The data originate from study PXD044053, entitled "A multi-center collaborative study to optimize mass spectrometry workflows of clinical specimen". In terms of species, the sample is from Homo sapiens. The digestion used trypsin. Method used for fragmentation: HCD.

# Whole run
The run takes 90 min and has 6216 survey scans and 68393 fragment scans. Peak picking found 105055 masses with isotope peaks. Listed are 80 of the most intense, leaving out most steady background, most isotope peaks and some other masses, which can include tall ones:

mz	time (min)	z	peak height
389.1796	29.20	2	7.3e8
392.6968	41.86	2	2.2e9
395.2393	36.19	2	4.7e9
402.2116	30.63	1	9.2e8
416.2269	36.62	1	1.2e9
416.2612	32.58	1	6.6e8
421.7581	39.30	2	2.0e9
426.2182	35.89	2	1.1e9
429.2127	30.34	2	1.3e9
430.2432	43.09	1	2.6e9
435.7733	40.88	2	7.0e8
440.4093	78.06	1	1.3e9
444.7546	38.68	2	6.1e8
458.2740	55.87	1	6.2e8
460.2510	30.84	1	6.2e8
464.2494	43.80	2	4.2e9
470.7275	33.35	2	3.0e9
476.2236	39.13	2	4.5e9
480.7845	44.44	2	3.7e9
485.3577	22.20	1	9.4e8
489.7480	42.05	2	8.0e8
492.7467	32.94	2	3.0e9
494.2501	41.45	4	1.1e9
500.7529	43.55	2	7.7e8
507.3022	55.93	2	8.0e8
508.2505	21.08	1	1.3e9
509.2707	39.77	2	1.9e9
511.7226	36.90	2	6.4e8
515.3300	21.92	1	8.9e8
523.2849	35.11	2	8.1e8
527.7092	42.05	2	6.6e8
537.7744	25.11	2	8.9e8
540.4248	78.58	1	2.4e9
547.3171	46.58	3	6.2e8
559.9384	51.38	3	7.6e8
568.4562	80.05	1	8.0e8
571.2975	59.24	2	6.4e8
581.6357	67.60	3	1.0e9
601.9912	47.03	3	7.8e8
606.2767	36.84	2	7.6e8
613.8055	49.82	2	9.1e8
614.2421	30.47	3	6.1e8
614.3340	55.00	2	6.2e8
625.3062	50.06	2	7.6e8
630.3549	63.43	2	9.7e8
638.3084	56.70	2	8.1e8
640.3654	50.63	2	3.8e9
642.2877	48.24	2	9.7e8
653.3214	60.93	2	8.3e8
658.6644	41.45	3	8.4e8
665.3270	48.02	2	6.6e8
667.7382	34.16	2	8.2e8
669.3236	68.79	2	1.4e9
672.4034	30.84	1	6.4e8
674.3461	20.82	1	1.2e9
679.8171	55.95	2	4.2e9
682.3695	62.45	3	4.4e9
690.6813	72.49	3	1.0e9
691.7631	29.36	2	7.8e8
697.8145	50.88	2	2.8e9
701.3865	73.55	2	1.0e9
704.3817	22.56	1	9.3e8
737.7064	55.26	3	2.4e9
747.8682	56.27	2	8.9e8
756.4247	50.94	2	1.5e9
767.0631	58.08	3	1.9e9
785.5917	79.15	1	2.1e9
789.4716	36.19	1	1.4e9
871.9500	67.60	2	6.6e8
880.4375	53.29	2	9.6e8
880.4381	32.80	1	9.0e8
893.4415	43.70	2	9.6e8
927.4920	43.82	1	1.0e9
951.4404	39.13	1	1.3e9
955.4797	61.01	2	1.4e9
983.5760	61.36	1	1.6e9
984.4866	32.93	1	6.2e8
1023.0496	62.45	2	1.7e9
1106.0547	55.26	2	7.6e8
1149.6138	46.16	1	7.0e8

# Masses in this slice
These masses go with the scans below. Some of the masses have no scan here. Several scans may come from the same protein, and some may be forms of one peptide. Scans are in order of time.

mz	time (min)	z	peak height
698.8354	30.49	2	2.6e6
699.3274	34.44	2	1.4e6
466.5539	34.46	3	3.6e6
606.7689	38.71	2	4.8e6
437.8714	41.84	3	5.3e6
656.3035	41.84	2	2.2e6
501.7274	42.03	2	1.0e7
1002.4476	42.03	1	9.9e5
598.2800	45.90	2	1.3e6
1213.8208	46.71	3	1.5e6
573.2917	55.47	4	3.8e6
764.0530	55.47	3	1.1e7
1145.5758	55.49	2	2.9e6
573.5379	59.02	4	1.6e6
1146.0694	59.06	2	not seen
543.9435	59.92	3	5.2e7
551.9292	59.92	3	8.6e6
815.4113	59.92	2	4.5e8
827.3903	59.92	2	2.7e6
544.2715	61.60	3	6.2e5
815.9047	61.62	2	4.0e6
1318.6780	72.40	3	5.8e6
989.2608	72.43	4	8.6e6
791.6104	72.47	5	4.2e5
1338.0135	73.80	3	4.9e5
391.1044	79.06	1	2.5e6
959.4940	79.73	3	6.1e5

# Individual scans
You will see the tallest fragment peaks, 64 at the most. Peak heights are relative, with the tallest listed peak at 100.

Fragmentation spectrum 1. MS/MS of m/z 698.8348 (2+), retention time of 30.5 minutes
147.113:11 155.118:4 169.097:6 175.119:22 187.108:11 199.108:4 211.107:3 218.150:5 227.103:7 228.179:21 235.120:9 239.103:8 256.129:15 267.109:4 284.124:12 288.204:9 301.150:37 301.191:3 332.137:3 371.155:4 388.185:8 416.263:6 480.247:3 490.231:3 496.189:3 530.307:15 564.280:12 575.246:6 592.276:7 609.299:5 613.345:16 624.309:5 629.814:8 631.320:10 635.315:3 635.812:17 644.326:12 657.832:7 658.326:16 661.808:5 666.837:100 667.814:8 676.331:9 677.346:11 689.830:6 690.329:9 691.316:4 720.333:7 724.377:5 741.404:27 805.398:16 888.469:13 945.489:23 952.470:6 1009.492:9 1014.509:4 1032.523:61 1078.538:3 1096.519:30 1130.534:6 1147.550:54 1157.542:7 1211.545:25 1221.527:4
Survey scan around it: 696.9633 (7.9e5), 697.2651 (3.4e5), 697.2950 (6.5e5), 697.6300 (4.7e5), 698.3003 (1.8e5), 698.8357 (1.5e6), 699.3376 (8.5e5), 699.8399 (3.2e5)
Peaks accounted for: 175.119 = y1 +R, 288.204 = y2 +L, 416.263 = y3 +Q, 530.307 = y4 +N, 677.346 = y5 +M(+15.99), 805.398 = y6 +Q, 952.470 = y7 +F, 1009.492 = y8 +G, 1096.519 = y9 +S, 1211.545 = y10 +D, 301.150 = b2 +(+57.02)-KD, 388.185 = b3 +S, 592.276 = b5 +GF, 720.333 = b6 +Q, 613.345 = y5-CH4SO, 741.404 = y6-CH4SO, 888.469 = y7-CH4SO, 945.489 = y8-CH4SO, 1032.523 = y9-CH4SO, 1147.550 = y10-CH4SO, 284.124 = b2-NH3, 371.155 = b3-NH3, 575.246 = b5-NH3, 564.280 = a5, 666.837 = precursor-CH4SO(2+), 689.830 = precursor-H2O(2+), 690.329 = precursor-NH3(2+)
Suggested sequence: (+57.02)-KDSGFQM(+15.99)NQLR
Estimated confidence: 60%
Could also be: K(+57.02)DSGFQM(+15.99)NQLR (30%)
From: Serotransferrin (TF, P02787)

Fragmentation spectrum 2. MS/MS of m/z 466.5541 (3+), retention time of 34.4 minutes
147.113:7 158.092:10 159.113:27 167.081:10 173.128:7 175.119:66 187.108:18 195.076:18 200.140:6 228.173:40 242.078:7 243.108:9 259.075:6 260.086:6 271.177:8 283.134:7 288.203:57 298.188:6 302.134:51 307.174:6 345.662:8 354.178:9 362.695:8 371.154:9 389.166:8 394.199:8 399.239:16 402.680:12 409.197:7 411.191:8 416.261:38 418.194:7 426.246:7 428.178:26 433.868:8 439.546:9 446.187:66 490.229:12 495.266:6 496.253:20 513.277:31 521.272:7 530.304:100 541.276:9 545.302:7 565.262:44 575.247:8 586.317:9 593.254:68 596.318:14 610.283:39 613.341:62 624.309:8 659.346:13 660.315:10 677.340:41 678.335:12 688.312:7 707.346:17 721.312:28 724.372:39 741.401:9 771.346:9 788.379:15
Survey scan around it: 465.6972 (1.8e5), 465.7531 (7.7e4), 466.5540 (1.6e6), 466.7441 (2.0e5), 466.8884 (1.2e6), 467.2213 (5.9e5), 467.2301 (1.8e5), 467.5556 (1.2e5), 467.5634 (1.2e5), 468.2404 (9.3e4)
Peaks accounted for: 175.119 = y1 +R, 288.203 = y2 +L, 416.261 = y3 +Q, 530.304 = y4 +N, 677.340 = y5 +M(+15.99), 302.134 = b2 +K(+58.01)D, 389.166 = b3 +S, 446.187 = b4 +G, 593.254 = b5 +F, 721.312 = b6 +Q, 158.092 = y1-NH3, 271.177 = y2-NH3, 399.239 = y3-NH3, 513.277 = y4-NH3, 613.341 = y5-CH4SO, 660.315 = y5-NH3, 741.401 = y6-CH4SO, 371.154 = b3-H2O, 428.178 = b4-H2O, 575.247 = b5-H2O, 159.113 = a1, 418.194 = a4, 565.262 = a5, 242.078 = int(DSG-H2O), 243.108 = int(NQ), 260.086 = int(DSG)
Suggested sequence: K(+58.01)DSGFQM(+15.99)NQLR
Estimated confidence: 70%
Could also be: none in contention
From: Serotransferrin (TF, P02787), if the peptide is right

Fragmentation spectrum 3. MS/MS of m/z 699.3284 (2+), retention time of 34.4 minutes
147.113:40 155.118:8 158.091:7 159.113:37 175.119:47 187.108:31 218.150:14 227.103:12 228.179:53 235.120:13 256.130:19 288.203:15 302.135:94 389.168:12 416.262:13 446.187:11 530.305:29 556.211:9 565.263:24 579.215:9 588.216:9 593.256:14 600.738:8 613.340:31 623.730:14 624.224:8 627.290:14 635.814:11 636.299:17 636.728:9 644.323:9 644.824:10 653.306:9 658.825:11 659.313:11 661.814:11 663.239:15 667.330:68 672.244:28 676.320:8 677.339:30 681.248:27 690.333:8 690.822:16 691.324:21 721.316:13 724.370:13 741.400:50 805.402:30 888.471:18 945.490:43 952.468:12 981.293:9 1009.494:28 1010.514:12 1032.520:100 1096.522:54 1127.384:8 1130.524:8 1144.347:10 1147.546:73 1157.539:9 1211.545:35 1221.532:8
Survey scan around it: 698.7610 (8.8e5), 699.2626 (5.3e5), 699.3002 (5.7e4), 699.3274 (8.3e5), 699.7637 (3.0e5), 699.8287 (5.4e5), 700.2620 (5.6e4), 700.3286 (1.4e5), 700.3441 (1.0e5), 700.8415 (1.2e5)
Peaks accounted for: 175.119 = y1 +R, 288.203 = y2 +L, 416.262 = y3 +Q, 530.305 = y4 +N, 677.339 = y5 +M(+15.99), 805.402 = y6 +Q, 952.468 = y7 +F, 1009.494 = y8 +G, 1096.522 = y9 +S, 1211.545 = y10 +D, 302.135 = b2 +K(+58.01)D, 389.168 = b3 +S, 446.187 = b4 +G, 593.256 = b5 +F, 721.316 = b6 +Q, 158.091 = y1-NH3, 613.340 = y5-CH4SO, 741.400 = y6-CH4SO, 888.471 = y7-CH4SO, 945.490 = y8-CH4SO, 1032.520 = y9-CH4SO, 1147.546 = y10-CH4SO, 159.113 = a1, 565.263 = a5, 667.330 = precursor-CH4SO(2+), 690.822 = precursor-NH3(2+), 691.324 = precursor-NH3(2+)+i
Suggested sequence: K(+58.01)DSGFQM(+15.99)NQLR
Estimated confidence: 75%
Could also be: none in contention
From: Serotransferrin (TF, P02787), if the peptide is right

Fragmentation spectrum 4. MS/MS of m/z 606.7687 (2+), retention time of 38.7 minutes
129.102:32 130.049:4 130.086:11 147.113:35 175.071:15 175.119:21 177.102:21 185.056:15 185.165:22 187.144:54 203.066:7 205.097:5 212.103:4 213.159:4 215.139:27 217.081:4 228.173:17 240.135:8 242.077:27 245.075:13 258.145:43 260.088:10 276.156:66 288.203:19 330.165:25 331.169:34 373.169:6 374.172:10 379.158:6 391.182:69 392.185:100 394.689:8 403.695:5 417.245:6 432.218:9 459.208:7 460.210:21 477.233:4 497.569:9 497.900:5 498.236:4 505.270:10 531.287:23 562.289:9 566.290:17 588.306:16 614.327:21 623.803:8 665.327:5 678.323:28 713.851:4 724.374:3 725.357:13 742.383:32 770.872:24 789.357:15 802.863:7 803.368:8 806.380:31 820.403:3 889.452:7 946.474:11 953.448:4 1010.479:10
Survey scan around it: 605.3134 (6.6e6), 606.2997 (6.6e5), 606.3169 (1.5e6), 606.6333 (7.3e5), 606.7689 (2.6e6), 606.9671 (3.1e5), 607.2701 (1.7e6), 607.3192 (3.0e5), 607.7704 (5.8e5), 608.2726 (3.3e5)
Peaks accounted for: 175.119 = y1 +R, 288.203 = y2 +L, 417.245 = y3 +Q(+0.98), 531.287 = y4 +N, 678.323 = y5 +M(+15.99), 806.380 = y6 +Q, 403.695 = y6(2+), 953.448 = y7 +F, 477.233 = y7(2+), 1010.479 = y8 +G, 203.066 = b2 +DS, 260.088 = b3 +G, 614.327 = y5-CH4SO, 742.383 = y6-CH4SO, 789.357 = y6-NH3, 889.452 = y7-CH4SO, 946.474 = y8-CH4SO, 185.056 = b2-H2O, 242.077 = b3-H2O, 175.071 = a2
Suggested sequence: DSGFQM(+15.99)NQ(+0.98)LR
Estimated confidence: 95%
Could also be: DSGFQM(+15.99)N(+0.98)QLR (5%)
From: Serotransferrin (TF, P02787)

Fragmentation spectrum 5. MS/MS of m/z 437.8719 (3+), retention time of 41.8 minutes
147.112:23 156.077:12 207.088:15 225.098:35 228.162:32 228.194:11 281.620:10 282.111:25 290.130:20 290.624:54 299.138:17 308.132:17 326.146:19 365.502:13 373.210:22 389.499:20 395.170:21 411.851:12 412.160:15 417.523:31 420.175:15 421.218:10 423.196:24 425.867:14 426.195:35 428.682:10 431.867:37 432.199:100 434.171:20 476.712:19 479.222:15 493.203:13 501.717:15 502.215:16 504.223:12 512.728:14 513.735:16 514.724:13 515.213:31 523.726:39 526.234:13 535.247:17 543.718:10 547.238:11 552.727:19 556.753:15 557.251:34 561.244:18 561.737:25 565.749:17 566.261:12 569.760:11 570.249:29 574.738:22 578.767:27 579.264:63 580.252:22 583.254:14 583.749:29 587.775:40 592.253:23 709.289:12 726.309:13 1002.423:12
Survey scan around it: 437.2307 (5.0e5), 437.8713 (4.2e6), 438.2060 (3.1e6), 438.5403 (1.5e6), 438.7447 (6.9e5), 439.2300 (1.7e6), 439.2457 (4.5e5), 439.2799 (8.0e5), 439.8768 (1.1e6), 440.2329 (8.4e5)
Peaks accounted for: 147.112 = y1 +K, 726.309 = y6, 587.775 = y10(2+), 225.098 = b2 +HS, 326.146 = b3 +T, 434.171 = b7(2+), 526.234 = b9(2+) +LA, 583.254 = b10(2+) +N, 709.289 = y6-NH3, 428.682 = y7-NH3(2+), 535.247 = y9-H2O(2+), 578.767 = y10-H2O(2+), 579.264 = y10-NH3(2+), 207.088 = b2-H2O, 308.132 = b3-H2O, 421.218 = b4-H2O, 574.738 = b10-NH3(2+), 431.867 = precursor-H2O(3+), 432.199 = precursor-NH3(3+)
Suggested sequence: HSTIFENLANK, carrying a calcium ion in place of two protons (+37.947 Da) at an undetermined site
Estimated confidence: 90%
Could also be: none in contention
From: Serotransferrin (TF, P02787)

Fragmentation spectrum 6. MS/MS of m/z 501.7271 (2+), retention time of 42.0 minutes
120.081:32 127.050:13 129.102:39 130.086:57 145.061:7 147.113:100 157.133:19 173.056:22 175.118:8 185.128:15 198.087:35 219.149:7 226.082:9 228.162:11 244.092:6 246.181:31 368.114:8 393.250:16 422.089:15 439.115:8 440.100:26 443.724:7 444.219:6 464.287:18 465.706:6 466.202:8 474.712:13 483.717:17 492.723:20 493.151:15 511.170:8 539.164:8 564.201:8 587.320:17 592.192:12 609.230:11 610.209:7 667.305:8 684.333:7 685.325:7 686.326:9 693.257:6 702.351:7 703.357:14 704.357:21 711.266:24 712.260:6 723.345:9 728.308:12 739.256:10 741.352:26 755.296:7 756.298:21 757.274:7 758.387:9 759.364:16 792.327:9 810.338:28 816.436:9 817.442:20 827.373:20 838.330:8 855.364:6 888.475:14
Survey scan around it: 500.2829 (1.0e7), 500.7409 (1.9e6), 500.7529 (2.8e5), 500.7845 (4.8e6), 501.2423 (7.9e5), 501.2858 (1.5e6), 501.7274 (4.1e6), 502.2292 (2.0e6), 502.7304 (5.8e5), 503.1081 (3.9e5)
Peaks accounted for: 147.113 = y1 +K, 246.181 = y2 +V, 393.250 = y3 +F, 464.287 = y4 +A, 702.351 = y6 +D(+23.96)V, 759.364 = y7 +G, 444.219 = y9(2+) +GA, 173.056 = b2 +DG, 244.092 = b3 +A, 440.100 = b5 +GD(+23.96), 539.164 = b6 +V, 610.209 = b7 +A, 757.274 = b8 +F, 129.102 = y1-H2O, 130.086 = y1-NH3, 684.333 = y6-H2O, 741.352 = y7-H2O, 226.082 = b3-H2O, 422.089 = b5-H2O, 592.192 = b7-H2O, 739.256 = b8-H2O, 838.330 = b9-H2O, 145.061 = a2, 511.170 = a6, 492.723 = precursor-H2O(2+), 120.081 = Imm-F
Suggested sequence: DGAGDVAFVK with an aluminium ion in place of three protons (+23.958 Da) (unlocalised)
Estimated confidence: 90%
Could also be: none in contention
From: Serotransferrin (TF, P02787)

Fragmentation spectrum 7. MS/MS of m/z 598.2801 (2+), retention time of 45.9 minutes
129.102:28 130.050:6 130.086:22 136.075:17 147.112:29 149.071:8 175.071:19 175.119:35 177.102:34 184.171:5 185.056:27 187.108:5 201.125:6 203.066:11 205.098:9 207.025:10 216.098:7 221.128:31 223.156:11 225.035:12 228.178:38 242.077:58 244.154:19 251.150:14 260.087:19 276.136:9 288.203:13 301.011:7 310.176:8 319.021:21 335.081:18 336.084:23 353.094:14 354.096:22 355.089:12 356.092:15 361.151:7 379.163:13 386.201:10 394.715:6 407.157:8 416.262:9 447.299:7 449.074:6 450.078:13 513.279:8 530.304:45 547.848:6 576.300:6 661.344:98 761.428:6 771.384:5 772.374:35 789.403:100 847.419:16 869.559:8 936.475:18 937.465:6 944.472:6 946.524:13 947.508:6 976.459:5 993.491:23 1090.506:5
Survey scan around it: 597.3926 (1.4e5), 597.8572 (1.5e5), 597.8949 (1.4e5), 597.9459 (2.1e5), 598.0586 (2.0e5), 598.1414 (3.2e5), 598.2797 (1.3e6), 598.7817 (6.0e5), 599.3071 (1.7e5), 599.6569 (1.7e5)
Compared with scan 4, the neutral mass is about 16.98 Da lighter. The peaks in common include scan 4's b2, b3, y1 and y2. Moved by the same mass: scan 4's y5 to 661.344, y6 to 789.403, y7 to 936.475, y8 to 993.491.
Peaks accounted for: 175.119 = y1 +R, 288.203 = y2 +L, 416.262 = y3 +Q, 530.304 = y4 +N, 661.344 = y5 +M, 789.403 = y6 +Q, 936.475 = y7 +F, 993.491 = y8 +G, 203.066 = b2 +DS, 260.087 = b3 +G, 407.157 = b4 +F, 513.279 = y4-NH3, 772.374 = y6-NH3, 976.459 = y8-NH3, 185.056 = b2-H2O, 242.077 = b3-H2O, 175.071 = a2, 379.163 = a4, 177.102 = int(GF-CO), 205.098 = int(GF), 276.136 = int(FQ)
Suggested sequence: DSGFQMNQLR
Estimated confidence: 99%
Could also be: none in contention
From: Serotransferrin (TF, P02787)

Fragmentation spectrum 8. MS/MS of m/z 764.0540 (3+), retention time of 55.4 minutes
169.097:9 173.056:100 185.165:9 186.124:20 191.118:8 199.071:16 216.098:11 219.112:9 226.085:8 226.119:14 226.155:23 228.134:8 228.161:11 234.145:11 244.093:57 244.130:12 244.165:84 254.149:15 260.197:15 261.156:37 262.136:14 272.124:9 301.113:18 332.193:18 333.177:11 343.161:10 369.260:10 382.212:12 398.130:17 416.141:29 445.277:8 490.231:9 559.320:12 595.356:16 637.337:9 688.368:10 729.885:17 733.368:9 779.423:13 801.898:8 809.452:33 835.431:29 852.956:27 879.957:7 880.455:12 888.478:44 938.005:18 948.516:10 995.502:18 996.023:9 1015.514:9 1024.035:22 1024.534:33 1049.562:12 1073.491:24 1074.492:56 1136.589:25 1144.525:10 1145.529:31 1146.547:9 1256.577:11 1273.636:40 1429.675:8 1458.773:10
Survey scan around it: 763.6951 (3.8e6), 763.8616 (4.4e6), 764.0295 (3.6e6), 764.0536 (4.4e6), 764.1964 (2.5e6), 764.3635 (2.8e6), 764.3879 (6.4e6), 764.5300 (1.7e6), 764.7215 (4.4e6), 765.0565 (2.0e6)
Peaks accounted for: 261.156 = y2 +NK, 332.193 = y3 +A, 445.277 = y4 +L, 559.320 = y5 +N, 688.368 = y6 +E, 835.431 = y7 +F, 948.516 = y8 +I, 1049.562 = y9 +T, 1136.589 = y10 +S, 637.337 = y11(2+) +H, 1458.773 = y12 +K(+57.02), 729.885 = y12(2+), 779.423 = y13(2+) +V, 852.956 = y14(2+) +F, 888.478 = y15(2+) +A, 938.005 = y16(2+) +V, 1024.035 = y18(2+) +GD, 173.056 = b2 +DG, 244.093 = b3 +A, 301.113 = b4 +G, 416.141 = b5 +D, 801.898 = b15(2+), 244.130 = y2-NH3, 879.957 = y15-NH3(2+), 226.085 = b3-H2O, 398.130 = b5-H2O, 216.098 = a3, 191.118 = int(AF-CO), 219.112 = int(AF), 228.134 = int(NL), 272.124 = int(GDV), 343.161 = int(AGDV), 880.455 = y15-NH3(2+)+i, 1024.534 = y18(2+)+i
Suggested sequence: DGAGDVAFVK(+57.02)HSTIFENLANK
Estimated confidence: 90%
Could also be: none in contention
From: Serotransferrin (TF, P02787)

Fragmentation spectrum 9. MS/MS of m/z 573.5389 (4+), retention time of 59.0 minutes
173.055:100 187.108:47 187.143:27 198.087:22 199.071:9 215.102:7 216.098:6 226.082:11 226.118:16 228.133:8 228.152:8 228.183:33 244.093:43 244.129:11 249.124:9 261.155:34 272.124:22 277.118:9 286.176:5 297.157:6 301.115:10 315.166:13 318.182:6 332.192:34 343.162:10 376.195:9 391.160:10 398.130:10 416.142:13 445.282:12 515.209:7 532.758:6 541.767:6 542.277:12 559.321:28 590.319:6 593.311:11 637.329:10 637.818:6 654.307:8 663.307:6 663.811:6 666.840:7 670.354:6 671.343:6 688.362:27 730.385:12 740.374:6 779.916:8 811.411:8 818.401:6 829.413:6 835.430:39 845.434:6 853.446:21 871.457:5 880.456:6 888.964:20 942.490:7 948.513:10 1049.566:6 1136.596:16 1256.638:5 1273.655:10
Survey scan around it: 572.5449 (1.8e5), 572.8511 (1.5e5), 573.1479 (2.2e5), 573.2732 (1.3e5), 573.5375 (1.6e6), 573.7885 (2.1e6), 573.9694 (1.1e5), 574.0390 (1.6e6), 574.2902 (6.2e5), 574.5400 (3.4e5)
Compared with scan 8, this peptide measures about 0.99 Da heavier. The peaks in common include that scan's y4, y5, y6, y7, y8, y9, y10 and y11(2+). Moved by the same mass, divided by the ion's charge: that scan's y12(2+) to 730.385, y13(2+) to 779.916, y14(2+) to 853.446, y15(2+) to 888.964.
Peaks accounted for: 261.155 = y2 +NK, 332.192 = y3 +A, 445.282 = y4 +L, 559.321 = y5 +N, 688.362 = y6 +E, 835.430 = y7 +F, 948.513 = y8 +I, 1049.566 = y9 +T, 1136.596 = y10 +S, 1273.655 = y11 +H, 637.329 = y11(2+), 730.385 = y12(2+) +K(+58.01), 779.916 = y13(2+) +V, 853.446 = y14(2+) +F, 888.964 = y15(2+) +A, 173.055 = b2 +DG, 244.093 = b3 +A, 301.115 = b4 +G, 416.142 = b5 +D, 515.209 = b6 +V, 244.129 = y2-NH3, 315.166 = y3-NH3, 670.354 = y6-H2O, 671.343 = y6-NH3, 818.401 = y7-NH3, 1256.638 = y11-NH3, 880.456 = y15-NH3(2+), 226.082 = b3-H2O, 398.130 = b5-H2O, 663.307 = b13-H2O(2+), 663.811 = b13-NH3(2+), 216.098 = a3, 187.108 = int(DV-CO), 215.102 = int(DV), 228.133 = int(NL), 249.124 = int(FE-CO), 272.124 = int(GDV), 277.118 = int(FE), 286.176 = int(VK(+58.01)), 318.182 = int(VAF), 343.162 = int(AGDV), 391.160 = int(FEN)
Suggested sequence: DGAGDVAFVK(+58.01)HSTIFENLANK
Estimated confidence: 75%
Could also be: none in contention
From: Serotransferrin (TF, P02787), if the peptide is right

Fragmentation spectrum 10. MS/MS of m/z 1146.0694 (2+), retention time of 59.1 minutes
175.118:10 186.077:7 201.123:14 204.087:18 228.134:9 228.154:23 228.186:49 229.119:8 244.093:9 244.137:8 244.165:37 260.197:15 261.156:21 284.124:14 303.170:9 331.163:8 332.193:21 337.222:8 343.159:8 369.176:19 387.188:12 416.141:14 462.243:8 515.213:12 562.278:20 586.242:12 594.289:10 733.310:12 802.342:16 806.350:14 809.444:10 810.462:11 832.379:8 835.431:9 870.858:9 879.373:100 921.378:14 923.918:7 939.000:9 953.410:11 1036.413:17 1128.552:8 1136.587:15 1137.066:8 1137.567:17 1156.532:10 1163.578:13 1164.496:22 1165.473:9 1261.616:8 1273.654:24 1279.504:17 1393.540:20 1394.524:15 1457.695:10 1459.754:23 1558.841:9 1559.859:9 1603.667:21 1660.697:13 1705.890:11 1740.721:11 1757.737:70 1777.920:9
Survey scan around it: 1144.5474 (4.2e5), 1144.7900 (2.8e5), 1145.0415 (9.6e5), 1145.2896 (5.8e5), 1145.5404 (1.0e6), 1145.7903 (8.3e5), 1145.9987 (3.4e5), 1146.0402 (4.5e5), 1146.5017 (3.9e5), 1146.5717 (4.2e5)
Compared with scan 8, the neutral mass is about 0.98 Da heavier. Shared peaks include scan 8's b3, b5, y2, y3, y7 and y10. Moved by the same mass: that scan's y12 to 1459.754.
Peaks accounted for: 261.156 = y2 +NK, 332.193 = y3 +A, 835.431 = y7, 1136.587 = y10 +STI, 1273.654 = y11 +H, 1459.754 = y12 +K(+58.01), 1558.841 = y13 +V, 1705.890 = y14 +F, 244.093 = b3 +DGA, 416.141 = b5 +GD, 515.213 = b6 +V, 586.242 = b7 +A, 733.310 = b8 +F, 832.379 = b9 +V, 923.918 = b17(2+), 1137.066 = precursor-H2O(2+), 1137.567 = precursor-NH3(2+), 343.159 = int(AGDV)
Suggested sequence: DGAGDVAFVK(+58.01)HSTIFENLANK
Estimated confidence: 75%
Could also be: none in contention
From: Serotransferrin (TF, P02787), if the peptide is right

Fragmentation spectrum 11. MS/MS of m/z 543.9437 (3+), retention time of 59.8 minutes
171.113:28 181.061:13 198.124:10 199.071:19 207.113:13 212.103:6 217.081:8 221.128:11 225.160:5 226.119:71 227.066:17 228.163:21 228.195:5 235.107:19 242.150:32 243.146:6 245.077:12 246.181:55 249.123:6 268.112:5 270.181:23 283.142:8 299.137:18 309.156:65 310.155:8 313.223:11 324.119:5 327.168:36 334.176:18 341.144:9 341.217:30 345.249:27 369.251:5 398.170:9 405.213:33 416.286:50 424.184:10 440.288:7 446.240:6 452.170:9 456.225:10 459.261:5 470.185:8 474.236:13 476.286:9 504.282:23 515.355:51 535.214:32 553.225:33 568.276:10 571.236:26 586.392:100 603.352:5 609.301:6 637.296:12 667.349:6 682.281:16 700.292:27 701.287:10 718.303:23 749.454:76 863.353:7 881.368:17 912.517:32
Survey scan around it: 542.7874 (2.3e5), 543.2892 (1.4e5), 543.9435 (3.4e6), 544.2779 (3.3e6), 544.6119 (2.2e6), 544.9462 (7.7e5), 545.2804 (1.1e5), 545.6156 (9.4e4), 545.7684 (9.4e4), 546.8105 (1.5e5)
Peaks accounted for: 246.181 = y2 +VK, 345.249 = y3 +V, 416.286 = y4 +A, 515.355 = y5 +V, 586.392 = y6 +A, 749.454 = y7 +Y, 912.517 = y8 +Y, 245.077 = b2 +ED, 470.185 = b4 +PQ, 571.236 = b5 +T, 718.303 = b6 +F, 881.368 = b7 +Y, 227.066 = b2-H2O, 324.119 = b3-H2O, 553.225 = b5-H2O, 700.292 = b6-H2O, 863.353 = b7-H2O, 217.081 = a2, 171.113 = int(AV), 198.124 = int(PQ-CO), 207.113 = int(YA-CO), 221.128 = int(TF-CO), 226.119 = int(PQ), 235.107 = int(YA), 242.150 = int(AVA), 249.123 = int(TF), 270.181 = int(VAV), 309.156 = int(PQT-H2O), 327.168 = int(PQT), 334.176 = int(YAV), 341.144 = int(DPQ), 341.217 = int(AVAV), 369.251 = int(VAVV), 398.170 = int(YYA), 405.213 = int(YAVA), 474.236 = int(PQTF), 637.296 = int(PQTFY)
Suggested sequence: EDPQTFYYAVAVVK
Estimated confidence: 99%
Could also be: none in contention
From: Serotransferrin (TF, P02787)

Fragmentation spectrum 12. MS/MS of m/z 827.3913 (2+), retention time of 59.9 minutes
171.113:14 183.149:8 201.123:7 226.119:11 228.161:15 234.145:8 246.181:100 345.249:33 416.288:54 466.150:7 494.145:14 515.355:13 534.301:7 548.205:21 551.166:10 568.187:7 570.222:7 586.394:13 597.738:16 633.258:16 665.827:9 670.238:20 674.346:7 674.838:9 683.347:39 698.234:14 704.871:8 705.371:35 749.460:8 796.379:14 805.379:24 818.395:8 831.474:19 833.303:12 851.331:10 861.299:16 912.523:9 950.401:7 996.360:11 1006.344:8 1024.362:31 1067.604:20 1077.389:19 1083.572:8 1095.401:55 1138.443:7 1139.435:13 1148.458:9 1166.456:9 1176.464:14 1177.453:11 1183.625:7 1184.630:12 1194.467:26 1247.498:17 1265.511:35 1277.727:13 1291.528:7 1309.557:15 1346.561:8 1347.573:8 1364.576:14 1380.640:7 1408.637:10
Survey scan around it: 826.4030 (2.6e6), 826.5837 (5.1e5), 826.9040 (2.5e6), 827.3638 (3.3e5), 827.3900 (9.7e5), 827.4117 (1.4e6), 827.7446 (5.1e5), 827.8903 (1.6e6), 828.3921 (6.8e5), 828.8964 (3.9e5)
Relative to scan 11, the neutral mass is about 23.96 Da heavier. The peaks in common include that scan's y2, y3, y4, y5, y6, y7 and y8. Moved by the same mass: that scan's b4 to 494.145.
Peaks accounted for: 246.181 = y2 +VK, 345.249 = y3 +V, 416.288 = y4 +A, 515.355 = y5 +V, 586.394 = y6 +A, 749.460 = y7 +Y, 912.523 = y8 +Y, 494.145 = b4, 1139.435 = b9, 1309.557 = b11 +VA, 1291.528 = b11-H2O, 466.150 = a4, 818.395 = precursor-H2O(2+)
Suggested sequence: EDPQTFYYAVAVVK + an aluminium ion in place of three protons (+23.958 Da) (site open)
Estimated confidence: 90%
Could also be: none in contention
From: Serotransferrin (TF, P02787)

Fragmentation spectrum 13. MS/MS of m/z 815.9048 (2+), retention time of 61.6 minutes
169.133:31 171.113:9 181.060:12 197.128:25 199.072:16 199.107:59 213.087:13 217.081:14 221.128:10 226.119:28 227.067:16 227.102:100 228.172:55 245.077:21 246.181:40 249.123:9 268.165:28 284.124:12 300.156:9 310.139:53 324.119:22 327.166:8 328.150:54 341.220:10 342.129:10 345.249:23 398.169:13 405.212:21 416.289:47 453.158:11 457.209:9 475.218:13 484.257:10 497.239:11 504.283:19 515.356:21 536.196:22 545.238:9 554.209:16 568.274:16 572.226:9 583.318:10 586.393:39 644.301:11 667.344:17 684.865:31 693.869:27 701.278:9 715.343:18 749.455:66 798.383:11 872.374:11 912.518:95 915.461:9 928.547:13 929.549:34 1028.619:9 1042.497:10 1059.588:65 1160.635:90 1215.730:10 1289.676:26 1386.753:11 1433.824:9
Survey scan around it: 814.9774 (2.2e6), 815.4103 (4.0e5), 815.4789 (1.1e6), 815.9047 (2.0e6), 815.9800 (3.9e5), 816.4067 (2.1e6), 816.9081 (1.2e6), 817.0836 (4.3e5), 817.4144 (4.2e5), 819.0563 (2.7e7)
Compared with scan 11, the neutral mass is about 0.99 Da heavier. Shared peaks include that scan's b2, y2, y3, y4, y5, y6, y7 and y8. Moved by the same mass: scan 11's b5 to 572.226.
Peaks accounted for: 246.181 = y2 +VK, 345.249 = y3 +V, 416.289 = y4 +A, 515.356 = y5 +V, 586.393 = y6 +A, 749.455 = y7 +Y, 912.518 = y8 +Y, 1059.588 = y9 +F, 1160.635 = y10 +T, 1289.676 = y11 +Q(+0.98), 693.869 = y12(2+) +P, 245.077 = b2 +ED, 342.129 = b3 +P, 572.226 = b5 +Q(+0.98)T, 228.172 = y2-H2O, 684.865 = y12-H2O(2+), 227.067 = b2-H2O, 324.119 = b3-H2O, 453.158 = b4-H2O, 554.209 = b5-H2O, 701.278 = b6-H2O, 217.081 = a2, 171.113 = int(AV), 199.107 = int(PQ(+0.98)-CO), 213.087 = int(DP), 221.128 = int(TF-CO), 227.102 = int(PQ(+0.98)), 249.123 = int(TF), 310.139 = int(PQ(+0.98)T-H2O), 328.150 = int(PQ(+0.98)T), 341.220 = int(AVAV), 398.169 = int(YYA), 405.212 = int(YAVA), 475.218 = int(PQ(+0.98)TF), 497.239 = int(YYAV), 545.238 = int(FYYA)
Suggested sequence: EDPQ(+0.98)TFYYAVAVVK
Estimated confidence: 99%
Could also be: none in contention
From: Serotransferrin (TF, P02787)

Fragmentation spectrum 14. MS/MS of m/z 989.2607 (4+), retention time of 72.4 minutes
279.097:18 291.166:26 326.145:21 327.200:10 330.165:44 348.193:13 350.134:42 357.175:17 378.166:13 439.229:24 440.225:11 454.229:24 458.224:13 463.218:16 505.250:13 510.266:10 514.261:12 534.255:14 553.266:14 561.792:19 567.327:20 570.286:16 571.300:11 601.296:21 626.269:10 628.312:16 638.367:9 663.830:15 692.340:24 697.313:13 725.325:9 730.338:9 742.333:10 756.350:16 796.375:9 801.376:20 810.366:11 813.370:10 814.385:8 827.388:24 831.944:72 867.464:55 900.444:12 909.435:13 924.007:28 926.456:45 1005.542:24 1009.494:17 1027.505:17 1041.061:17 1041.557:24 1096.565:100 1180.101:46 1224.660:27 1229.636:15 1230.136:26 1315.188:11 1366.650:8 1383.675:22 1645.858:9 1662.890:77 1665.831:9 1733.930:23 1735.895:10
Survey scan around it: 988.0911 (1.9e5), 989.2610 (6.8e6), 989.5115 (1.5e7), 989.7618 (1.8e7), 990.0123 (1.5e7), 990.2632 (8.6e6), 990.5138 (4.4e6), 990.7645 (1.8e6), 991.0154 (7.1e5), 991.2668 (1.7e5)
Peaks accounted for: 291.166 = y3 +GSK, 454.229 = y4 +Y, 601.296 = y5 +F, 730.338 = y6 +E, 801.376 = y7 +A, 900.444 = y8 +V, 1096.565 = y10 +PV, 1224.660 = y11 +K, 1662.890 = y15, 831.944 = y15(2+), 1733.930 = y16 +A, 867.464 = y16(2+), 924.007 = y17(2+) +L, 1005.542 = y18(2+) +Y, 1041.061 = y19(2+) +A, 1180.101 = y21(2+) +YD, 1229.636 = y22(2+) +V, 327.200 = b4, 570.286 = b6 +NE, 756.350 = b8 +AD, 827.388 = b9 +A, 926.456 = b10 +V, 1027.505 = b11 +T, 1383.675 = b15, 1645.858 = y15-NH3, 553.266 = b6-NH3, 810.366 = b9-NH3, 909.435 = b10-NH3, 1009.494 = b11-H2O, 1366.650 = b15-NH3, 279.097 = int(YD), 326.145 = int(PNN), 330.165 = int(TLD), 348.193 = int(AYL), 350.134 = int(YDA), 357.175 = int(ADAV), 378.166 = int(VYD), 439.229 = int(PNNL), 463.218 = int(DAYL), 567.327 = int(PNNLK), 1041.557 = y19(2+)+i, 1230.136 = y22(2+)+i
Suggested sequence: AIAANEADAVTLDAGLVYDAYLAPNNLKPVVAEFYGSK
Estimated confidence: 99%
Could also be: none in contention
From: Serotransferrin (TF, P02787)

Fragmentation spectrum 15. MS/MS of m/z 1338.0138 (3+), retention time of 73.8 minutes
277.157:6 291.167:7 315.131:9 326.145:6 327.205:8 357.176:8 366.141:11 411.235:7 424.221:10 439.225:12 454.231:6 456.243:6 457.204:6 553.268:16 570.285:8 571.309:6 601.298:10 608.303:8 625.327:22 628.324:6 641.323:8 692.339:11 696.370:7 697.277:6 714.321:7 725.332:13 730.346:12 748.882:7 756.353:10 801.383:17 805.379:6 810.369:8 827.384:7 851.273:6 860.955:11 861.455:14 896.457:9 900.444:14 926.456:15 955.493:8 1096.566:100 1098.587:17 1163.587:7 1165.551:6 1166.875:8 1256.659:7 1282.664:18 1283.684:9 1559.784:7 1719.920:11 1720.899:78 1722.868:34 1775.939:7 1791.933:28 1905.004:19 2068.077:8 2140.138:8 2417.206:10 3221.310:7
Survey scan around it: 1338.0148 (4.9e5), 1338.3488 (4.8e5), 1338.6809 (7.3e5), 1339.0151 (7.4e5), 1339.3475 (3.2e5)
Against scan 14, this peptide measures about 58.01 Da heavier. Shared peaks include scan 14's b10, y3, y4, y5, y6, y7, y8 and y10. Moved by the same mass, divided by the ion's charge: that scan's y11 to 1282.664, y15 to 1720.899, y15(2+) to 860.955, y16 to 1791.933, y16(2+) to 896.457.
Peaks accounted for: 291.167 = y3 +GSK, 454.231 = y4 +Y, 601.298 = y5 +F, 730.346 = y6 +E, 801.383 = y7 +A, 900.444 = y8 +V, 1096.566 = y10 +PV, 1282.664 = y11 +K(+58.01), 1720.899 = y15, 860.955 = y15(2+), 1791.933 = y16 +A, 896.457 = y16(2+), 1905.004 = y17 +L, 2068.077 = y18 +Y, 2417.206 = y21 +YDA, 327.205 = b4, 570.285 = b6 +NE, 641.323 = b7 +A, 756.353 = b8 +D, 827.384 = b9 +A, 926.456 = b10 +V, 424.221 = b5-NH3, 553.268 = b6-NH3, 810.369 = b9-NH3, 277.157 = int(YL), 315.131 = int(ANE), 326.145 = int(PNN), 357.176 = int(ADAV), 625.327 = int(PNNLK(+58.01)), 861.455 = y15(2+)+i
Suggested sequence: AIAANEADAVTLDAGLVYDAYLAPNNLK(+58.01)PVVAEFYGSK
Estimated confidence: 75%
Could also be: none in contention
From: Serotransferrin (TF, P02787), if the peptide is right

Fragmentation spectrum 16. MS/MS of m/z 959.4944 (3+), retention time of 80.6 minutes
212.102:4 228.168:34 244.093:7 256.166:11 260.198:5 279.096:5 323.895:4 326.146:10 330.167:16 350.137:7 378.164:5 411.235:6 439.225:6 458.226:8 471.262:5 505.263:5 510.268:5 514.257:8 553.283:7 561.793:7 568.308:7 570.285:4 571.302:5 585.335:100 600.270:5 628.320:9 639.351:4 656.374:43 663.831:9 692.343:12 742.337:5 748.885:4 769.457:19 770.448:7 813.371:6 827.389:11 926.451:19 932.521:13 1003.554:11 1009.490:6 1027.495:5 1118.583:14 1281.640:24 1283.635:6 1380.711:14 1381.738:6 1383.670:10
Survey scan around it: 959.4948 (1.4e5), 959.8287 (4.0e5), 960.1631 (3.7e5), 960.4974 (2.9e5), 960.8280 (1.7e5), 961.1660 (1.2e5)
Against scan 14, this peptide measures about 1077.55 Da lighter. Shared peaks include that scan's b6, b9, b10, b11 and b15. Moved by the same mass: that scan's y15 to 585.335 (y5 here), y16 to 656.374 (y6 here).
Peaks accounted for: 260.198 = y2 +LK, 585.335 = y5 +PNN, 656.374 = y6 +A, 769.457 = y7 +L, 932.521 = y8 +Y, 1003.554 = y9 +A, 1118.583 = y10 +D, 1281.640 = y11 +Y, 1380.711 = y12 +V, 256.166 = b3 +AIA, 570.285 = b6 +ANE, 827.389 = b9 +ADA, 926.451 = b10 +V, 1027.495 = b11 +T, 1383.670 = b15, 471.262 = y4-NH3, 568.308 = y5-NH3, 639.351 = y6-NH3, 1009.490 = b11-H2O, 228.168 = a3, 212.102 = int(PN), 244.093 = int(NE), 279.096 = int(YD), 326.146 = int(PNN), 330.167 = int(TLD), 350.137 = int(YDA), 378.164 = int(VYD)
Suggested sequence: AIAANEADAVTLDAGLVYDAYLAPNNLK
Estimated confidence: 99%
Could also be: none in contention
From: Serotransferrin (TF, P02787)

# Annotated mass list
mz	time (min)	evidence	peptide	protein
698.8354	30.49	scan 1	(+57.02)-KDSGFQM(+15.99)NQLR (site uncertain)	TF
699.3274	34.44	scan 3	K(+58.01)DSGFQM(+15.99)NQLR (uncertain)	TF, if the peptide is right
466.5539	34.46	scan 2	K(+58.01)DSGFQM(+15.99)NQLR (uncertain)	TF, if the peptide is right
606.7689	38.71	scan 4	DSGFQM(+15.99)NQ(+0.98)LR (site uncertain)	TF
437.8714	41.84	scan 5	HSTIFENLANK with a calcium ion in place of two protons (+37.947 Da) (unlocalised)	TF
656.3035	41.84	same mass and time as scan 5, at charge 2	HSTIFENLANK with a calcium ion in place of two protons (+37.947 Da) (unlocalised)	TF
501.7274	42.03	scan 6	DGAGDVAFVK + an aluminium ion in place of three protons (+23.958 Da) (site open)	TF
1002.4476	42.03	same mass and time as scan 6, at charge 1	DGAGDVAFVK plus an aluminium ion in place of three protons (+23.958 Da), site not determined	TF
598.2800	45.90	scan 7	DSGFQMNQLR	TF
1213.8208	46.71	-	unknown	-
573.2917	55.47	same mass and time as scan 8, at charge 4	DGAGDVAFVK(+57.02)HSTIFENLANK	TF
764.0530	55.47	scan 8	DGAGDVAFVK(+57.02)HSTIFENLANK	TF
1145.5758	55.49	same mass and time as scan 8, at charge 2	DGAGDVAFVK(+57.02)HSTIFENLANK	TF
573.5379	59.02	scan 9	DGAGDVAFVK(+58.01)HSTIFENLANK (uncertain)	TF, if the peptide is right
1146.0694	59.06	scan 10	DGAGDVAFVK(+58.01)HSTIFENLANK (uncertain)	TF, if the peptide is right
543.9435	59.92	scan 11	EDPQTFYYAVAVVK	TF
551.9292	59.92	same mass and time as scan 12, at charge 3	EDPQTFYYAVAVVK plus an aluminium ion in place of three protons (+23.958 Da), site not determined	TF
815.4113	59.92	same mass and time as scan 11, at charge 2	EDPQTFYYAVAVVK	TF
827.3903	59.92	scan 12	EDPQTFYYAVAVVK with an aluminium ion in place of three protons (+23.958 Da); the site is not settled	TF
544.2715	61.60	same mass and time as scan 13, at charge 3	EDPQ(+0.98)TFYYAVAVVK	TF
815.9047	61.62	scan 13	EDPQ(+0.98)TFYYAVAVVK	TF
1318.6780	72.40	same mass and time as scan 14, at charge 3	AIAANEADAVTLDAGLVYDAYLAPNNLKPVVAEFYGSK	TF
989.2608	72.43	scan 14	AIAANEADAVTLDAGLVYDAYLAPNNLKPVVAEFYGSK	TF
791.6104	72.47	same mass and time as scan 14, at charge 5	AIAANEADAVTLDAGLVYDAYLAPNNLKPVVAEFYGSK	TF
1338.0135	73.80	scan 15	AIAANEADAVTLDAGLVYDAYLAPNNLK(+58.01)PVVAEFYGSK (uncertain)	TF, if the peptide is right
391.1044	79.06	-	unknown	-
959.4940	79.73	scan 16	AIAANEADAVTLDAGLVYDAYLAPNNLK	TF

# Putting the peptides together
- Scans 1, 4, 5, 6, 7, 8, 11, 12, 13, 14 and 16: 8 peptides of Serotransferrin (TF, P02787). These scans cover residues 70-132 and 216-236 of its 698 residues. Scans 2, 3, 9, 10 and 15 may belong here too.